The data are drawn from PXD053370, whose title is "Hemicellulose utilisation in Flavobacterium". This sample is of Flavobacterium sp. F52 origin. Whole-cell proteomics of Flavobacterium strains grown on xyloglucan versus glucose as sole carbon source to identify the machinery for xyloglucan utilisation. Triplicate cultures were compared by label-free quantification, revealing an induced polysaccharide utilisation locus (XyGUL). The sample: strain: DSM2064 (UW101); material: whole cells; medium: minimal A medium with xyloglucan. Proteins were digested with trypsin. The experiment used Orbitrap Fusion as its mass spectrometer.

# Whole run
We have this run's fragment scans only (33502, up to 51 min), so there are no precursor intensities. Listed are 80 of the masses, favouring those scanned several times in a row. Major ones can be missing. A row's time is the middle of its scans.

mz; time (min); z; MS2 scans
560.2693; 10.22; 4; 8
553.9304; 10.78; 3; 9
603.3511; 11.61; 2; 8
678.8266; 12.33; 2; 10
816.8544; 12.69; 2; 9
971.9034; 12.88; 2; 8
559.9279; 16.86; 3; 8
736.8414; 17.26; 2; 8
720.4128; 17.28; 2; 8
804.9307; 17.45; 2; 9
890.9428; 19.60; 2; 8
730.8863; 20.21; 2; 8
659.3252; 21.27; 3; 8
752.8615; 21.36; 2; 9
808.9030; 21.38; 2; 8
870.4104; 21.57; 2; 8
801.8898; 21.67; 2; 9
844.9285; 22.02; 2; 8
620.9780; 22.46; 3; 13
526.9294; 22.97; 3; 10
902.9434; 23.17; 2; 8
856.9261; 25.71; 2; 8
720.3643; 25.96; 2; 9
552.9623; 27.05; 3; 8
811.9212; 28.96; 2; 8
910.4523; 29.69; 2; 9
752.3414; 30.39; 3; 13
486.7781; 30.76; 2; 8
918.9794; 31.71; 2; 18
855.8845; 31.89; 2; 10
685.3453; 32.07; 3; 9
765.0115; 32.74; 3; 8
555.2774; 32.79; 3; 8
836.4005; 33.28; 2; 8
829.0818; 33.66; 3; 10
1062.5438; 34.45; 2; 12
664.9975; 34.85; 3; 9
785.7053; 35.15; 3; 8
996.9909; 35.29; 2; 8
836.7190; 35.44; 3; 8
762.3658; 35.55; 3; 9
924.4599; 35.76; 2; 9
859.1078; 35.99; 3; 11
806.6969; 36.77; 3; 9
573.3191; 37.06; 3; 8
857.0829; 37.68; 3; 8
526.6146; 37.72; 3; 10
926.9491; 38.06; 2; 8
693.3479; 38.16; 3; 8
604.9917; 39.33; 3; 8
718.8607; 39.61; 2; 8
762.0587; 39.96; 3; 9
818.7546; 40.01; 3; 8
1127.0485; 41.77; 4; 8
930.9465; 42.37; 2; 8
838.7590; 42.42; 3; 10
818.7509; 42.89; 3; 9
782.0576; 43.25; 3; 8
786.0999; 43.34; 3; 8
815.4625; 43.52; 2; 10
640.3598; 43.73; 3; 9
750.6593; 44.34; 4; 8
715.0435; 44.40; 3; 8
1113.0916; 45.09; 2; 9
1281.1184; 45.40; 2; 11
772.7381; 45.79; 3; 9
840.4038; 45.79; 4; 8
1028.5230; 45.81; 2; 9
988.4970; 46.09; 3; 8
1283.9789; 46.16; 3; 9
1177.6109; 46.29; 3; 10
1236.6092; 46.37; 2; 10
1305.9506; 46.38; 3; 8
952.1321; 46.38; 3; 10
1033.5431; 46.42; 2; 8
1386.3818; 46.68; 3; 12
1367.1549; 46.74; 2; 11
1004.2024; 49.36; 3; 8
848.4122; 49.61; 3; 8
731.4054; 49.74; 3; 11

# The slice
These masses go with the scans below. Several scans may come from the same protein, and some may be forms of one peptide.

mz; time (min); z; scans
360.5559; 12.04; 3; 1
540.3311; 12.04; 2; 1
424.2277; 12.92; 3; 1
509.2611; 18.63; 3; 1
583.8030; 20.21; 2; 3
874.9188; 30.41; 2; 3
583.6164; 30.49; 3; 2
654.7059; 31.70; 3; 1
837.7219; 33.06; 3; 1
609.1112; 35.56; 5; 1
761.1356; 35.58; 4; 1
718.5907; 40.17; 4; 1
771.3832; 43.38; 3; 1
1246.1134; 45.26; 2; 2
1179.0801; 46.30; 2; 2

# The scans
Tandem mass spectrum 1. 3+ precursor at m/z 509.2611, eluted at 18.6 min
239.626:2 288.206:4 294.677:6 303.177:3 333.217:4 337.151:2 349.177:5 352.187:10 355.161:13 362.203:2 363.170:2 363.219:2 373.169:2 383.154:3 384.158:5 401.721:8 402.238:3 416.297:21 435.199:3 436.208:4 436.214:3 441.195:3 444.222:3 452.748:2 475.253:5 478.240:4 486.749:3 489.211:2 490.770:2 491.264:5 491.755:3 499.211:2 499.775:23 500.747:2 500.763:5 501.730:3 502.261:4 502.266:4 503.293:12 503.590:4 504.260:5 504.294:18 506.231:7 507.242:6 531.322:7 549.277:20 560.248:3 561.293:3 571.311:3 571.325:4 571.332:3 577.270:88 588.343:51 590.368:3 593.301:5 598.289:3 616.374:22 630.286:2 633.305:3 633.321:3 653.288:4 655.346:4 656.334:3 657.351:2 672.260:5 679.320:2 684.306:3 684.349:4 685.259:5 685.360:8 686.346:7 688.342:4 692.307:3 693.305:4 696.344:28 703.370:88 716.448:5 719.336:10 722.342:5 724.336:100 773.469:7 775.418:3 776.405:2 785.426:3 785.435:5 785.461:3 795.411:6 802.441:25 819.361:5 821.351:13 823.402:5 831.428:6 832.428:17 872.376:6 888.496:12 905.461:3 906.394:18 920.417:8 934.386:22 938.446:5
Putative peptide: YRDAAFVDGDKIR (prob. 99%)
Fragment annotation: b6 at 724.336, b5 at 577.270, y6 at 703.370, y5 at 588.343, a6 at 696.344, y7 at 802.441, y3 at 416.297, a5 at 549.277, y6^2+ at 352.187, y7^2+ at 401.721, y6-H2O at 685.360, b8-H2O at 920.417, y4 at 531.322, b4 at 506.231, y6-NH3 at 686.346, y5^2+ at 294.677, a7 at 795.411, b8 at 938.446, b7 at 823.402, y8^2+ at 475.253, precursor-NH3^3+ at 503.590, y5-NH3 at 571.325, a4 at 478.240, y2 at 288.206, y9-NH3^2+ at 502.266, y7-NH3 at 785.426, b5-NH3 at 560.248, b3 at 435.199, b4-NH3 at 489.211

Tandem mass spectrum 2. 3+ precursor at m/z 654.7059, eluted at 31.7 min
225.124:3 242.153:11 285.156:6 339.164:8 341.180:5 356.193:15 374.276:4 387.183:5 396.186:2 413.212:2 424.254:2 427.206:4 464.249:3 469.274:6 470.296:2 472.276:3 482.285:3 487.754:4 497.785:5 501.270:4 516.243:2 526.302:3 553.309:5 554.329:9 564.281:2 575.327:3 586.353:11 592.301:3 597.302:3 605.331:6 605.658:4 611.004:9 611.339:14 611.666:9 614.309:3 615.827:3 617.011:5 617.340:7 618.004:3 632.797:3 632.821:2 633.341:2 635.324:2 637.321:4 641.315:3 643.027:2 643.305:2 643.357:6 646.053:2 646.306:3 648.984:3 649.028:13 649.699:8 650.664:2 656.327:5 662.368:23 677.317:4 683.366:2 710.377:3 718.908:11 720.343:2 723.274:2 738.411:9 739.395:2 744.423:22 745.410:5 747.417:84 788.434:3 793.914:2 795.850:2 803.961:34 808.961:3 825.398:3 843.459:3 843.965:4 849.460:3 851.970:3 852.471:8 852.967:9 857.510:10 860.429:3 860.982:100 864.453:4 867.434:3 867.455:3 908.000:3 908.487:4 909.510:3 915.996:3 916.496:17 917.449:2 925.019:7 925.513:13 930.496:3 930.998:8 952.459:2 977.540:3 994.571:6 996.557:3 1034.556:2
Putative peptide: LQNLGITDIHLGTPDKVK (prob. 99%)
Fragment annotation: y16^2+ at 860.982, y14^2+ at 747.417, y15^2+ at 803.961, y12^2+ at 662.368, y7 at 744.423, y17-NH3^2+ at 916.496, b3 at 356.193, precursor-NH3^3+ at 649.028, y17^2+ M+1 at 925.513, y13^2+ at 718.908, y5 at 586.353, b2 at 242.153, y8 at 857.510, y10^2+ at 554.329, y16-NH3^2+ M+1 at 852.967, y14-H2O^2+ at 738.411, y16-NH3^2+ at 852.471, b3-NH3 at 339.164, y17^3+ M+1 at 617.340, y17^2+ at 925.019, b4 at 469.274, int. NLG at 285.156, y9 at 994.571, b10^2+ at 553.309, y17^3+ at 617.011, y9^2+ at 497.785, int. PDK at 341.180, b17^2+ at 908.487, y3 at 374.276, b2-NH3 at 225.124, y9-NH3 at 977.540, y16-H2O^2+ at 851.970, y17-H2O^2+ at 915.996, y4-NH3 at 472.276, b5 at 526.302, int. QNLG at 413.212

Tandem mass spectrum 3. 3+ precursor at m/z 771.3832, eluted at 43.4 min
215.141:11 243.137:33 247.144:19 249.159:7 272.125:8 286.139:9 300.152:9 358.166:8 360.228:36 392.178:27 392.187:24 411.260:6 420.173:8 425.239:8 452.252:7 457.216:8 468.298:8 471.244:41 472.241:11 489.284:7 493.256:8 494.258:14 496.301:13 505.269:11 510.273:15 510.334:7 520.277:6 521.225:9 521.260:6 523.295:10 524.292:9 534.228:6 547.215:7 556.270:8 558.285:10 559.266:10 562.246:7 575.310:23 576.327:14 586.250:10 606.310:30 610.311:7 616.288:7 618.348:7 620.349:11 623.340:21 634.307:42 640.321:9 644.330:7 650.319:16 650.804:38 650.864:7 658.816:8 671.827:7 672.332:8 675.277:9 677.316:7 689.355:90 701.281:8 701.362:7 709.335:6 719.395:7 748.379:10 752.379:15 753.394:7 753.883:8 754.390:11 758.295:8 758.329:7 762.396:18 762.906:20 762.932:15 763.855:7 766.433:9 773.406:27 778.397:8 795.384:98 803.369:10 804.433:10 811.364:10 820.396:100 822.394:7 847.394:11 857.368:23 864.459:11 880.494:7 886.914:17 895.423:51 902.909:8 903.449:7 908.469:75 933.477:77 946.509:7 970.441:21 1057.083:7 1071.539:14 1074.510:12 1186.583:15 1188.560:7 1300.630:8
Putative peptide: VFLYPMLDEDGVLMNSNNLK (prob. 90%)
Fragment annotation: y7 at 820.396, y6 at 689.355, y8 at 933.477, y16^2+ at 895.423, b3 at 360.228, y5 at 575.310, b2 at 247.144, y16-NH3^2+ at 886.914, y11-H2O at 1186.583, b7 at 864.459, b5 at 620.349, y5-NH3 at 558.285, y7-NH3 at 803.369, int. PMLDE at 586.250, b4 at 523.295, int. DGV at 272.125, y12-NH3^2+ at 658.816, y6-NH3 at 672.332, int. PMLDED at 701.281

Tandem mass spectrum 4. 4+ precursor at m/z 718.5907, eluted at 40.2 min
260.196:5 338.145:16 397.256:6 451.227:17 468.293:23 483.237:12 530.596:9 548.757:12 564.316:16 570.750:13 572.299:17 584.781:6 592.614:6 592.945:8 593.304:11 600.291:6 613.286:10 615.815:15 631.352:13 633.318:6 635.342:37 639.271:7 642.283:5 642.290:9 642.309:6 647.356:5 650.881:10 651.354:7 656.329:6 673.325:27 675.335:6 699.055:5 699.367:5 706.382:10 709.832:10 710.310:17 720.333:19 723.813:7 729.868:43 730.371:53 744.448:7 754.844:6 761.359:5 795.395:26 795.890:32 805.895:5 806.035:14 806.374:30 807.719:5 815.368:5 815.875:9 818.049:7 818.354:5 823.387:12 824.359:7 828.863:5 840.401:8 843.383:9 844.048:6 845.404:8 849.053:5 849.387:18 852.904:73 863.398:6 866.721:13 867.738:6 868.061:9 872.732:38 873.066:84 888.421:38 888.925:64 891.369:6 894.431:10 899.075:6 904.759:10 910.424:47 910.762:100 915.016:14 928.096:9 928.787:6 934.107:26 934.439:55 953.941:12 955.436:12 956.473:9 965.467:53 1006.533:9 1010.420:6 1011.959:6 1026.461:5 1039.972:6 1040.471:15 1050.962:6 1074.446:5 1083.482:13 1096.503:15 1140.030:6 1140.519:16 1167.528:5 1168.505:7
Putative peptide: AAIAEHLSGDMADMLDSHDFIYAHIK (prob. 99%)
Fragment annotation: y24^3+ M+1 at 910.762, y23^3+ M+1 at 873.066, y14^2+ at 852.904, y15^2+ M+1 at 888.925, y25^3+ M+1 at 934.439, y12^2+ M+1 at 730.371, b10 at 965.467, y24^3+ at 910.424, y12^2+ at 729.868, y15^2+ at 888.421, y23^3+ at 872.732, y13^2+ M+1 at 795.890, y21^3+ M+1 at 806.374, y11^2+ at 673.325, y25^3+ at 934.107, y13^2+ at 795.395, y4 at 468.293, y9^2+ at 572.299, int. IAEH at 451.227, int. AEH at 338.145, b11 at 1096.503, y10^2+ at 615.815, y21^3+ at 806.035, y19^2+ at 1083.482, y5 at 631.352, y16^2+ at 953.941, b10^2+ at 483.237, b11^2+ at 548.757, b6 at 593.304, b7 at 706.382, y8 at 1006.533, y13^3+ at 530.596, y15^3+ M+1 at 592.945, y6 at 744.448, b15-H2O^2+ at 754.844, y3 at 397.256, y18^2+ at 1039.972, y20^2+ at 1140.030, y15^3+ at 592.614, y2 at 260.196, b12 at 1167.528, y22^3+ at 849.053

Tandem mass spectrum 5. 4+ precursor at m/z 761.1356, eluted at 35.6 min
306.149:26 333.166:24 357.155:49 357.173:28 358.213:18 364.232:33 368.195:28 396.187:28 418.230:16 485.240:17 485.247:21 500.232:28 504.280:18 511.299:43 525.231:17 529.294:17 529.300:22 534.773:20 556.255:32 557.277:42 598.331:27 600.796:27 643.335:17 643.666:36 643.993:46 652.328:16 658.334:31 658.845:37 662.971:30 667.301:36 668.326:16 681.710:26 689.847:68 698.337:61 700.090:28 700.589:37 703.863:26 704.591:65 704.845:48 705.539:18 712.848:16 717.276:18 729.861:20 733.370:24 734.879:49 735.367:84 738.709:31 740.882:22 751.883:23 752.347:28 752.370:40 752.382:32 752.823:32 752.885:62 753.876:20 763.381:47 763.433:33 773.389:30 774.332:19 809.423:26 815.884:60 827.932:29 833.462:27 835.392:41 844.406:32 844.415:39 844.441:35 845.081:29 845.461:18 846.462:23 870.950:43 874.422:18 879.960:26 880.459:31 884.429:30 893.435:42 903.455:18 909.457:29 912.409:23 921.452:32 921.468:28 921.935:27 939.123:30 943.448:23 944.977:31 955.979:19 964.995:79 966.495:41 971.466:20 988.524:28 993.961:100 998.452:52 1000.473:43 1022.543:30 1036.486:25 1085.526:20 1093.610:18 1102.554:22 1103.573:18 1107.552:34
Putative peptide: LIHFSETN[Deamidated]GLSTSGKPFIIYHTYDTAK (prob. 98%)
Fragment annotation: y17^2+ at 964.995, y25^4+ at 704.591, y6 at 698.337, y8 at 998.452, y12^2+ at 734.879, y25^4+ M+1 at 704.845, b4 at 511.299, y15^2+ at 870.950, b9 at 1000.473, y24^3+ at 893.435, b10^2+ at 557.277, y7 at 835.392, y23^3+ at 844.415, y17^3+ at 643.666, y20^2+ at 1107.552, b3 at 364.232, y20^3+ at 738.709, b19^2+ at 1022.543, y25^3+ at 939.123, b17^2+ at 909.457, y16^2+ at 921.468, b5 at 598.331, b11^2+ at 600.796, b8 at 943.448, int. IHFS at 485.247, y17-H2O^2+ at 955.979, int. PFI at 358.213

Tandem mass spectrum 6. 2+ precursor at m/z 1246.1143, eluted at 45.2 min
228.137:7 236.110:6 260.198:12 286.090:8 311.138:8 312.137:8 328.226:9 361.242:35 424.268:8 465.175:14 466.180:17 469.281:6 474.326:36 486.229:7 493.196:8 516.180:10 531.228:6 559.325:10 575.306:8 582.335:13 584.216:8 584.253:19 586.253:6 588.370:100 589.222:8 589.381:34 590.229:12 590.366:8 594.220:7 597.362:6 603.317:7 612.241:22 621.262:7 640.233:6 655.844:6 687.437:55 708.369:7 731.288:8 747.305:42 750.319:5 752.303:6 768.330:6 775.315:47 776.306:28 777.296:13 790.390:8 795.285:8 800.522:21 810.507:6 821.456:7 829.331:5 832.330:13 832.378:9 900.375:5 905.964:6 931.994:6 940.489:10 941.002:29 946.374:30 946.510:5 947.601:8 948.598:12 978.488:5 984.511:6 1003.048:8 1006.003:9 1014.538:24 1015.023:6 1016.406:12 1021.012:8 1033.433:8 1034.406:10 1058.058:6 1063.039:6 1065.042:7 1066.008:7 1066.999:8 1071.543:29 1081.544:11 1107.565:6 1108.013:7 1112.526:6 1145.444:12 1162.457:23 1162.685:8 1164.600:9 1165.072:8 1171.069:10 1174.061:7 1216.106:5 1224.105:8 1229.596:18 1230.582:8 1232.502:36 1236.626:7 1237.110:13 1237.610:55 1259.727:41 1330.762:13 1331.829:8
Putative peptide: YWDFYGNSQAPTNFLVNLTLK (prob. 99%)
Fragment annotation: y5 at 588.370, precursor-NH3^2+ at 1237.610, y6 at 687.437, b5 at 775.315, y11 at 1259.727, b10 at 1232.502, y4 at 474.326, y3 at 361.242, b7 at 946.374, y19^2+ at 1071.543, b4 at 612.241, y7 at 800.522, a4 at 584.253, b3 at 465.175, precursor-H2O^2+ at 1237.110, y12 at 1330.762, b6 at 832.330, y2 at 260.198, y17^2+ at 940.489, y20^2+ at 1164.600, int. FY at 311.138, y8 at 947.601, y10 at 1162.685, y15-H2O^2+ at 821.456, y19-NH3^2+ at 1063.039, y17-NH3^2+ at 931.994

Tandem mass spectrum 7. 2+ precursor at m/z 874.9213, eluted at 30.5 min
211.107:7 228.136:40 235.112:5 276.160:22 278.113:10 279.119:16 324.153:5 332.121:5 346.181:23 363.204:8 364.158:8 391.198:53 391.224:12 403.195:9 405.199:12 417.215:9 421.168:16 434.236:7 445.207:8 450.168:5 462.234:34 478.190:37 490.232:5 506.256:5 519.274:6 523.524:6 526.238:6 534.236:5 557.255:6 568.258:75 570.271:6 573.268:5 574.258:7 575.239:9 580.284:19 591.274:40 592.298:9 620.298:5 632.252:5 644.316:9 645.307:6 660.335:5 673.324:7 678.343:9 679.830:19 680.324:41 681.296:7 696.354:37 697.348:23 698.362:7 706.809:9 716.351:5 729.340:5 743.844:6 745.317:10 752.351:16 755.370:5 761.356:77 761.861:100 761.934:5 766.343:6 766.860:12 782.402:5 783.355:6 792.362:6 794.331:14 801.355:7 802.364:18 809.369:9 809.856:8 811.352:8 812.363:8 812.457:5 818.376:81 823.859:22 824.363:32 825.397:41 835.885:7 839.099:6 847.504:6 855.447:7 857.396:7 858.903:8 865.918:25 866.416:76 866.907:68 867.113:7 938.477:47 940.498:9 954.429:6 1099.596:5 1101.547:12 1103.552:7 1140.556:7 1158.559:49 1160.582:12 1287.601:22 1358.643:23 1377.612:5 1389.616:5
Putative peptide: INYAEGYLEKYEEK (prob. 99%)
Fragment annotation: y12^2+ M+1 at 761.861, y13^2+ at 818.376, y12^2+ at 761.356, precursor-NH3^2+ at 866.416, y4 at 568.258, b3 at 391.198, y9 at 1158.559, y7 at 938.477, y6 at 825.397, b2 at 228.136, b5 at 591.274, int. NYAE at 478.190, y5 at 696.354, b4 at 462.234, precursor-H2O^2+ at 865.918, y11 at 1358.643, y2 at 276.160, y10 at 1287.601, y11^2+ at 679.830, int. YAEG at 421.168, y12-H2O^2+ at 752.351, b7-NH3 at 794.331, y8 at 1101.547, y3 at 405.199, int. NY at 278.113, y10^2+ at 644.316, y13-H2O^2+ at 809.369, y5-H2O at 678.343, a3 at 363.204, y13-NH3^2+ at 809.856, b4-NH3 at 445.207, b7 at 811.352, b2-NH3 at 211.107, a4 at 434.236, b5-NH3 at 574.258, y9-H2O at 1140.556, b5-H2O at 573.268

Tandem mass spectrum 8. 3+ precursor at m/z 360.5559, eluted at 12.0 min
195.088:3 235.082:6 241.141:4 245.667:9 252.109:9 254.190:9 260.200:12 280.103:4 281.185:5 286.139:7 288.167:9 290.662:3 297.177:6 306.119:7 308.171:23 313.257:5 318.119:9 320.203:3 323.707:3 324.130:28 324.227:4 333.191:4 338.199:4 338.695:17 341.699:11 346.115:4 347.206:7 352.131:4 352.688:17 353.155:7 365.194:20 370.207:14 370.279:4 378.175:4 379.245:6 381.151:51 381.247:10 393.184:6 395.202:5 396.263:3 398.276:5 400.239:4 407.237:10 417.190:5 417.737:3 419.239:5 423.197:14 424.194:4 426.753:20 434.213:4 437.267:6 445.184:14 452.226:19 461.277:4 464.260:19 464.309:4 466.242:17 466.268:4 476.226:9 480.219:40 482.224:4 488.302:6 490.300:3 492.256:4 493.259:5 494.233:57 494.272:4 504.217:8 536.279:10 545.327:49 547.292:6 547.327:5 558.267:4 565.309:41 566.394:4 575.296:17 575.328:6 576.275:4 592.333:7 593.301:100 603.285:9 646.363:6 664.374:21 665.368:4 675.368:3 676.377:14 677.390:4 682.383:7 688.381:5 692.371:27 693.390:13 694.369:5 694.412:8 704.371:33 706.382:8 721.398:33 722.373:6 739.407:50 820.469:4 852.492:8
Putative peptide: KVLGHGEVLK (prob. 99%)
Fragment annotation: int. GHGE at 381.151, y7 at 739.407, y5 at 545.327, b7-NH3 at 704.371, b7 at 721.398, int. HGE at 324.130, int. LGH at 308.171, y6-H2O at 664.374, y8^2+ at 426.753, int. LGHG at 365.194, b7-NH3^2+ at 352.688, int. HGEV at 423.197, y7^2+ at 370.207, y2 at 260.200, y6^2+ at 341.699, int. VLGH at 407.237, b4-NH3 at 381.247, b6-NH3^2+ at 288.167, int. GHG at 252.109, y8 at 852.492, int. HGE-H2O at 306.119, y6 at 682.383, int. GEV at 286.139, b6-NH3 at 575.328, y4 at 488.302, y7-NH3 at 722.373, a3 at 313.257, b4 at 398.276, y6-NH3 at 665.368, b3-NH3 at 324.227, a4 at 370.279, b8 at 820.469, y8-H2O^2+ at 417.737

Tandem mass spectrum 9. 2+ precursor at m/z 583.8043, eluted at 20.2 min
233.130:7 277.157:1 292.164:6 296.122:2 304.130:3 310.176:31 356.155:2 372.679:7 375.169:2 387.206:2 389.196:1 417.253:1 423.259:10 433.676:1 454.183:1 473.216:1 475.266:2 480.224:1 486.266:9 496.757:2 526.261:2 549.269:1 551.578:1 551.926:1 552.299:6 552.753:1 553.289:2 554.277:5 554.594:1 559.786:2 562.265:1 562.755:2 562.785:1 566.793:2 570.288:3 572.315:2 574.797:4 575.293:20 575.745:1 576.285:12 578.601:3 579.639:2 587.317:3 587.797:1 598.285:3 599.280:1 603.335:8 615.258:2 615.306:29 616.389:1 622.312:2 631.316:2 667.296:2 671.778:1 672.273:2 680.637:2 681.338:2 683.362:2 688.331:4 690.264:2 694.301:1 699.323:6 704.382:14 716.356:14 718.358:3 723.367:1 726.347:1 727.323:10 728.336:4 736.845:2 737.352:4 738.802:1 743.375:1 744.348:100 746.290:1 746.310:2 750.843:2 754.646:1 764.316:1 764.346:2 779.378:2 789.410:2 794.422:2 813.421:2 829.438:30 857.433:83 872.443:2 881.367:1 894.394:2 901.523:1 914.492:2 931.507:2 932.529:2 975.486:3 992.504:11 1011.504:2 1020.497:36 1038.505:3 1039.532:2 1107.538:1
Putative peptide: RSEIEELYK (prob. 99%)
Fragment annotation: b6 at 744.348, b7 at 857.433, b8 at 1020.497, y2 at 310.176, a7 at 829.438, b5 at 615.306, precursor-NH3^2+ at 575.293, a6 at 716.356, a8 at 992.504, b6-NH3 at 727.323, y3 at 423.259, b4 at 486.266, b6^2+ at 372.679, y2-H2O at 292.164, y4 at 552.299, precursor-H2O^2+ at 574.797, b5-NH3 at 598.285, y6 at 794.422, y5 at 681.338, b3-NH3 at 356.155, b6-H2O at 726.347

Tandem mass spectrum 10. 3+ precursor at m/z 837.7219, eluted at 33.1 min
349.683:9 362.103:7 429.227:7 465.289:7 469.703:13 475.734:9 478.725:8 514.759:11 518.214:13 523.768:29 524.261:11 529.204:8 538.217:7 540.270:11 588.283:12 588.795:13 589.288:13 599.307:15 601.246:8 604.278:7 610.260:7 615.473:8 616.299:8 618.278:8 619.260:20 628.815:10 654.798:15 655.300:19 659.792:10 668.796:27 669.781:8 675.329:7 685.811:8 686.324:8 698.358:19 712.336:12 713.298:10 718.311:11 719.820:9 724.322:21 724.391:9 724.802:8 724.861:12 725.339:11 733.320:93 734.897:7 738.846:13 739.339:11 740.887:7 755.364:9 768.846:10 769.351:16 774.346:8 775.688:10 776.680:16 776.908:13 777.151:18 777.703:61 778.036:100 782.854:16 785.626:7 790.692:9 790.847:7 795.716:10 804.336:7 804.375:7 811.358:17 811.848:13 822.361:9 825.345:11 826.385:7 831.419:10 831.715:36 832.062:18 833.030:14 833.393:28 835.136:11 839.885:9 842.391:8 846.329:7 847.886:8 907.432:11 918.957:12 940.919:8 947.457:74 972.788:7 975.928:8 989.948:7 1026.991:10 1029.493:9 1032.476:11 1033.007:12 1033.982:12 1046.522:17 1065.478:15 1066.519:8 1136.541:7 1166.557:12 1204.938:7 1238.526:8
Putative peptide: not identified

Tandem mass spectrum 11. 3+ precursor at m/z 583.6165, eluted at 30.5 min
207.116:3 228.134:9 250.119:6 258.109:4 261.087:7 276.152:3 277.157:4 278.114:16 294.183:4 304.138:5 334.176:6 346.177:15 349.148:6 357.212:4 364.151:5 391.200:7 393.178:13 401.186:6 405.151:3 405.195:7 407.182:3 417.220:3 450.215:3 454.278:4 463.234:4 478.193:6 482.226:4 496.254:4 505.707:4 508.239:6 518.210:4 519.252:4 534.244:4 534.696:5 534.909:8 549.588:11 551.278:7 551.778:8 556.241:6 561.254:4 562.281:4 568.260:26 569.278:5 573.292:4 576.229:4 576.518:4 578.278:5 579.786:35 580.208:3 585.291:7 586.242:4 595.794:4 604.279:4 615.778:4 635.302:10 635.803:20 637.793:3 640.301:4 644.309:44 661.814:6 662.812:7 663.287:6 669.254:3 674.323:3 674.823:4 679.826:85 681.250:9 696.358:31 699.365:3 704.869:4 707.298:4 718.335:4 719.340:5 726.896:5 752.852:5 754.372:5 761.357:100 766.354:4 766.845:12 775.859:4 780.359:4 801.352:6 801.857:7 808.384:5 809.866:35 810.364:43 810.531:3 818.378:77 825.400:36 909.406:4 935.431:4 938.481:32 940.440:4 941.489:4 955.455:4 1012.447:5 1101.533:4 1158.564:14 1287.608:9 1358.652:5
The same neutral mass as scan 7, at another charge and at about the same time. The peaks in common include that scan's y8, y9, y10, y10^2+, y11, y11^2+, y12^2+ and y13^2+.
Putative peptide: INYAEGYLEKYEEK (prob. 99%)
Fragment annotation: y12^2+ at 761.357, y11^2+ at 679.826, y13^2+ at 818.378, y10^2+ at 644.309, y13-NH3^2+ M+1 at 810.364, y6 at 825.400, y13-NH3^2+ at 809.866, y9^2+ at 579.786, y7 at 938.481, y5 at 696.358, y4 at 568.260, y10-NH3^2+ at 635.803, int. NY at 278.114, y9 at 1158.564, y10-H2O^2+ at 635.302, y10 at 1287.608, b2 at 228.134, y8^2+ M+1 at 551.778, b13^2+ at 801.857, b3 at 391.200, y8^2+ at 551.278, y3 at 405.195, int. GYL at 334.176, int. NY-CO at 250.119, int. NYA at 349.148, int. NYAE at 478.193, int. YAE at 364.151, y12-NH3^2+ at 752.852, y6-NH3 at 808.384, y11 at 1358.652, int. AEG at 258.109, int. YL at 277.157, y8 at 1101.533, y2 at 276.152

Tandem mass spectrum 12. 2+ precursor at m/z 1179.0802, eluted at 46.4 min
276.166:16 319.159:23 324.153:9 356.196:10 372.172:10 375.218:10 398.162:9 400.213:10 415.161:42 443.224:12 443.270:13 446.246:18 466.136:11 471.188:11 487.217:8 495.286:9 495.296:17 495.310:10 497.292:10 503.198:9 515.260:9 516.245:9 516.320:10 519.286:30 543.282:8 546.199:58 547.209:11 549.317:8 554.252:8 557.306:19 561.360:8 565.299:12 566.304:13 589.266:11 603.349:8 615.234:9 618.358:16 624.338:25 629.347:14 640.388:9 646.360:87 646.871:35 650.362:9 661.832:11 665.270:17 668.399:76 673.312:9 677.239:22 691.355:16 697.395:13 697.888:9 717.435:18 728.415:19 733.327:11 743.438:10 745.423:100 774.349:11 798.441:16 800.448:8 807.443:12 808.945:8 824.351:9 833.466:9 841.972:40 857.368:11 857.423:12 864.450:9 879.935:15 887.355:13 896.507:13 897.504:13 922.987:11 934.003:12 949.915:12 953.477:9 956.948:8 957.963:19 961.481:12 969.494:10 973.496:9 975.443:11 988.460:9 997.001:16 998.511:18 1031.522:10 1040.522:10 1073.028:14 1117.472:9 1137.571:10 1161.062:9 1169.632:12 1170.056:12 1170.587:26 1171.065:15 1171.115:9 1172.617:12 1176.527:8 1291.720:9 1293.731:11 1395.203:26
Putative peptide: no reliable match
Some peaks fit a peptide that may have been co-isolated: FGVAASLVPGSNDLINMSFAFTPAGAVVEPPVEVK/3 at m/z 1177.61, with b7 at 646.360, y6 at 668.399, b8 at 745.423, y8 at 896.507, y13 at 1291.720

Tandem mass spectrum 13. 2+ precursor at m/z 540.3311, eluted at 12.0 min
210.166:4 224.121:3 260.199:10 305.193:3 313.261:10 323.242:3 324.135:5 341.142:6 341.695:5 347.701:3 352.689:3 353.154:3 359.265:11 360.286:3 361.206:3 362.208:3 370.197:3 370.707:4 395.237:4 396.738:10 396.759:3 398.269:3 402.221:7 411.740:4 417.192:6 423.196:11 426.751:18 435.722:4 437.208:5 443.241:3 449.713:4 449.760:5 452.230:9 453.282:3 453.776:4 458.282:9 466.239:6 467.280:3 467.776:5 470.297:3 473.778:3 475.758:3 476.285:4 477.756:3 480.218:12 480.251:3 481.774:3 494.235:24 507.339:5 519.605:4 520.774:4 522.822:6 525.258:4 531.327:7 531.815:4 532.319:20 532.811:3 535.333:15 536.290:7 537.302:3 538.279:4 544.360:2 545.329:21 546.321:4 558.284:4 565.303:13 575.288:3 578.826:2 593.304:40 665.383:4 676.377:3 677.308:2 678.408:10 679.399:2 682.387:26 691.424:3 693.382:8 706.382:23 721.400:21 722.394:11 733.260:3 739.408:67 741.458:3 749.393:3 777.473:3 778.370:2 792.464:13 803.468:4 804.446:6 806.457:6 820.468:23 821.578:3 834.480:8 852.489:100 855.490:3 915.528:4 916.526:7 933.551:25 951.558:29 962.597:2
Same neutral mass as scan 8, at another charge and at about the same time. The peaks in common include that scan's b8, y2, y5, y6, y6^2+, y7, y8 and y8^2+.
Putative peptide: KVLGHGEVLK (prob. 99%)
Fragment annotation: y8 at 852.489, y7 at 739.408, y9 at 951.558, y6 at 682.387, b9 at 933.551, b8 at 820.468, b7 at 721.400, y5 at 545.329, y8^2+ at 426.751, b5 at 535.333, y3 at 359.265, int. HGEV at 423.196, a3 at 313.261, y2 at 260.199, y8-H2O at 834.480, precursor-H2O^2+ at 531.327, b9-NH3 at 916.526, b8-NH3^2+ at 402.221, y6^2+ at 341.695, a5 at 507.339, y9-NH3^2+ at 467.776, y9^2+ at 476.285, b9-H2O at 915.528, precursor-NH3^2+ at 531.815, b7-NH3^2+ at 352.689, b9^2+ at 467.280, b3-H2O at 323.242, b4 at 398.269, y4-H2O at 470.297, b7^2+ at 361.206

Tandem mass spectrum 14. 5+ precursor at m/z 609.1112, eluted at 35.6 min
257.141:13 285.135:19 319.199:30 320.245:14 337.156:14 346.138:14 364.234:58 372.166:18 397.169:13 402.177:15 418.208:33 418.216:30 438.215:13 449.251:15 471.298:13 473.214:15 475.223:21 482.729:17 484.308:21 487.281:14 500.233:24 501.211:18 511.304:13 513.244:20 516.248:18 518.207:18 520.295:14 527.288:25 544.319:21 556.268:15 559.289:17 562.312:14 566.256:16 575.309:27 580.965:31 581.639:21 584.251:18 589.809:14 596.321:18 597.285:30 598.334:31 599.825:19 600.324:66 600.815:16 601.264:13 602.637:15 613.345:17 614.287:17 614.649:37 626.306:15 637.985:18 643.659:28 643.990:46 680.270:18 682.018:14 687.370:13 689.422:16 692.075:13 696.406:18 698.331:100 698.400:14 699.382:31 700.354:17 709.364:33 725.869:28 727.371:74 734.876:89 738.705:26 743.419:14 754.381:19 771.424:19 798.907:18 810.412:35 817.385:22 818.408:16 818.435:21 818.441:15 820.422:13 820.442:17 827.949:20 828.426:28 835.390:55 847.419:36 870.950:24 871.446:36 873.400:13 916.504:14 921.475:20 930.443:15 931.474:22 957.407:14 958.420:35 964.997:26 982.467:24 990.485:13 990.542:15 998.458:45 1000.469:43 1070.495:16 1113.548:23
The same neutral mass as scan 5, in a different charge state and at about the same time. Recurring here: scan 5's y7, y8, y12^2+, y15^2+, y16^2+, y17^2+, y17^3+ and y20^3+.
Putative peptide: LIHFSETN[Deamidated]GLSTSGKPFIIYHTYDTAK (prob. 95%)
Fragment annotation: y6 at 698.331, y12^2+ at 734.876, b6 at 727.371, b3 at 364.234, y7 at 835.390, y17^3+ M+1 at 643.990, y8 at 998.458, b9 at 1000.469, y16^3+ at 614.649, y15^2+ M+1 at 871.446, b7-H2O at 810.412, y7^2+ at 418.208, b6-H2O at 709.364, y15^3+ at 580.965, b5 at 598.334, a6 at 699.382, y5 at 597.285, y3 at 319.199, y12-H2O^2+ at 725.869, b7 at 828.426, y17^3+ at 643.659, y20^3+ at 738.705, y17^2+ at 964.997, b9-H2O at 982.467, y15^2+ at 870.950, b10 at 1113.548, y7-H2O at 817.385, y14-H2O^2+ at 818.435, y16^2+ at 921.475, int. HF at 285.135, int. HFSE at 501.211, int. HFS at 372.166, y19^3+ at 700.354, int. YHT at 402.177, y9^2+ at 556.268, b19^3+ at 682.018, b4 at 511.304, int. PFII at 471.298

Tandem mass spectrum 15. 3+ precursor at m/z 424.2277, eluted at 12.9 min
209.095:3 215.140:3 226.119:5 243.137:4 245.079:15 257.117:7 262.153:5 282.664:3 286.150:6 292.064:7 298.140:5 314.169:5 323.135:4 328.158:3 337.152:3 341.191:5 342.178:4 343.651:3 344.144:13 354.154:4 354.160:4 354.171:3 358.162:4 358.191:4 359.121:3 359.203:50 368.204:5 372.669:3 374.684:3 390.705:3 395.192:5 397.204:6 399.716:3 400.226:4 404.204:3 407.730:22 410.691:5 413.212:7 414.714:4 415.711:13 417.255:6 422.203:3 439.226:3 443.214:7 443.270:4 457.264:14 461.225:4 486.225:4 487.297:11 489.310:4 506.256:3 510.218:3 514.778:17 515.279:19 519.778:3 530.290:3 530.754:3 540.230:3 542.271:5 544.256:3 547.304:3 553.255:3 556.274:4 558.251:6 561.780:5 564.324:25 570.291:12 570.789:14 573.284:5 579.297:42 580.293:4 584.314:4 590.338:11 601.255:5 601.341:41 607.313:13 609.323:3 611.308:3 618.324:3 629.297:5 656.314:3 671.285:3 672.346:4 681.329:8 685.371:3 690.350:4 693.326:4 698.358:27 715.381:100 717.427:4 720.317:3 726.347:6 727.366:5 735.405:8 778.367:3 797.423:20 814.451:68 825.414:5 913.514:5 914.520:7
Putative peptide: IEDVVNNKPSR (prob. 99%)
Fragment annotation: y6 at 715.381, y7 at 814.451, y3 at 359.203, y10^2+ at 579.297, y5 at 601.341, y6-NH3 at 698.358, y7^2+ at 407.730, y7-NH3 at 797.423, y9^2+ M+1 at 515.279, y9^2+ at 514.778, y10-NH3^2+ at 570.789, y8^2+ at 457.264, int. EDV at 344.144, y10-H2O^2+ at 570.291, y4 at 487.297, int. EDVV at 443.214, y2 at 262.153, y3-H2O at 341.191, int. DVV at 314.169, y8 at 913.514, b2 at 243.137, b3 at 358.162, y3-NH3 at 342.178, y5-NH3 at 584.314, y6^2+ at 358.191, a2 at 215.140, y9-NH3^2+ at 506.256, b4-H2O at 439.226

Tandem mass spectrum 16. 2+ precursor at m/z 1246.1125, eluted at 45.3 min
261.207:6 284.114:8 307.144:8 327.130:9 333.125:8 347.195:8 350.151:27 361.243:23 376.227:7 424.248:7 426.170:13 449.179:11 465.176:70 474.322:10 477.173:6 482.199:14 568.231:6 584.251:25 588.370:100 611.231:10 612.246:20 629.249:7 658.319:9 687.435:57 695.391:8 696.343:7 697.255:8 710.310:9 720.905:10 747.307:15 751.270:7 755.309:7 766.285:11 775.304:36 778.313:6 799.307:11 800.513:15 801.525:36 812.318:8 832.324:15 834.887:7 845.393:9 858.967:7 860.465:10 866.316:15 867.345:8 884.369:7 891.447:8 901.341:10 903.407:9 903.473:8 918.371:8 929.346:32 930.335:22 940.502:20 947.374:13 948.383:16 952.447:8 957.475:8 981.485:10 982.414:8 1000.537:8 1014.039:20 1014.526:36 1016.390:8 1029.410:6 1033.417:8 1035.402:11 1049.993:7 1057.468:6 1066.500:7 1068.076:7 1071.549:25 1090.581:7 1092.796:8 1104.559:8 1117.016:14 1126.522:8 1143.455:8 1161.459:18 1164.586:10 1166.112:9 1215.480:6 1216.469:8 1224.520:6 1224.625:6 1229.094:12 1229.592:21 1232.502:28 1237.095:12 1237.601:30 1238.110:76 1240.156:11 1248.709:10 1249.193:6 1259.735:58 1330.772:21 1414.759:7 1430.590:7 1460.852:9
Same precursor as scan 6 and at about the same time. Shared peaks include scan 6's y5, y6, y7, y11, y12, y17^2+, y19^2+ and y20^2+.
Putative peptide: YWDFYGNSQAPTNFLVNLTLK (prob. 99%)
Fragment annotation: y5 at 588.370, precursor-NH3^2+ M+1 at 1238.110, b3 at 465.176, y11 at 1259.735, y6 at 687.435, b5 at 775.304, b7-NH3 at 929.346, precursor-NH3^2+ at 1237.601, b10 at 1232.502, b2 at 350.151, a4 at 584.251, y19^2+ at 1071.549, y3 at 361.243, y12 at 1330.772, y17^2+ at 940.502, b4 at 612.246, y18^2+ at 1014.039, b9 at 1161.459, y7 at 800.513, b6 at 832.324, precursor-H2O^2+ at 1237.095, int. WDF at 449.179, y4 at 474.322, y20^2+ at 1164.586, y13-H2O^2+ at 720.905, b8 at 1033.417, b8-NH3 at 1016.390, b9-H2O at 1143.455, y16^2+ at 858.967, b12 at 1430.590, b10-NH3 at 1215.480

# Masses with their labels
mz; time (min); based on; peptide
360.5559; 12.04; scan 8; KVLGHGEVLK
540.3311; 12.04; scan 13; KVLGHGEVLK
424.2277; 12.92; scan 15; IEDVVNNKPSR
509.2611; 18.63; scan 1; YRDAAFVDGDKIR
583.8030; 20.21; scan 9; RSEIEELYK
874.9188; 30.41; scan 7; INYAEGYLEKYEEK
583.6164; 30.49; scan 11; INYAEGYLEKYEEK
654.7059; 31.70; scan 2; LQNLGITDIHLGTPDKVK
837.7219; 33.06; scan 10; unassigned
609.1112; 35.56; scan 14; LIHFSETN[Deamidated]GLSTSGKPFIIYHTYDTAK
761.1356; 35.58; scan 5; LIHFSETN[Deamidated]GLSTSGKPFIIYHTYDTAK
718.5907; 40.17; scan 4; AAIAEHLSGDMADMLDSHDFIYAHIK
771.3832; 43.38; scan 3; VFLYPMLDEDGVLMNSNNLK
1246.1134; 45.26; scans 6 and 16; YWDFYGNSQAPTNFLVNLTLK
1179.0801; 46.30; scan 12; unassigned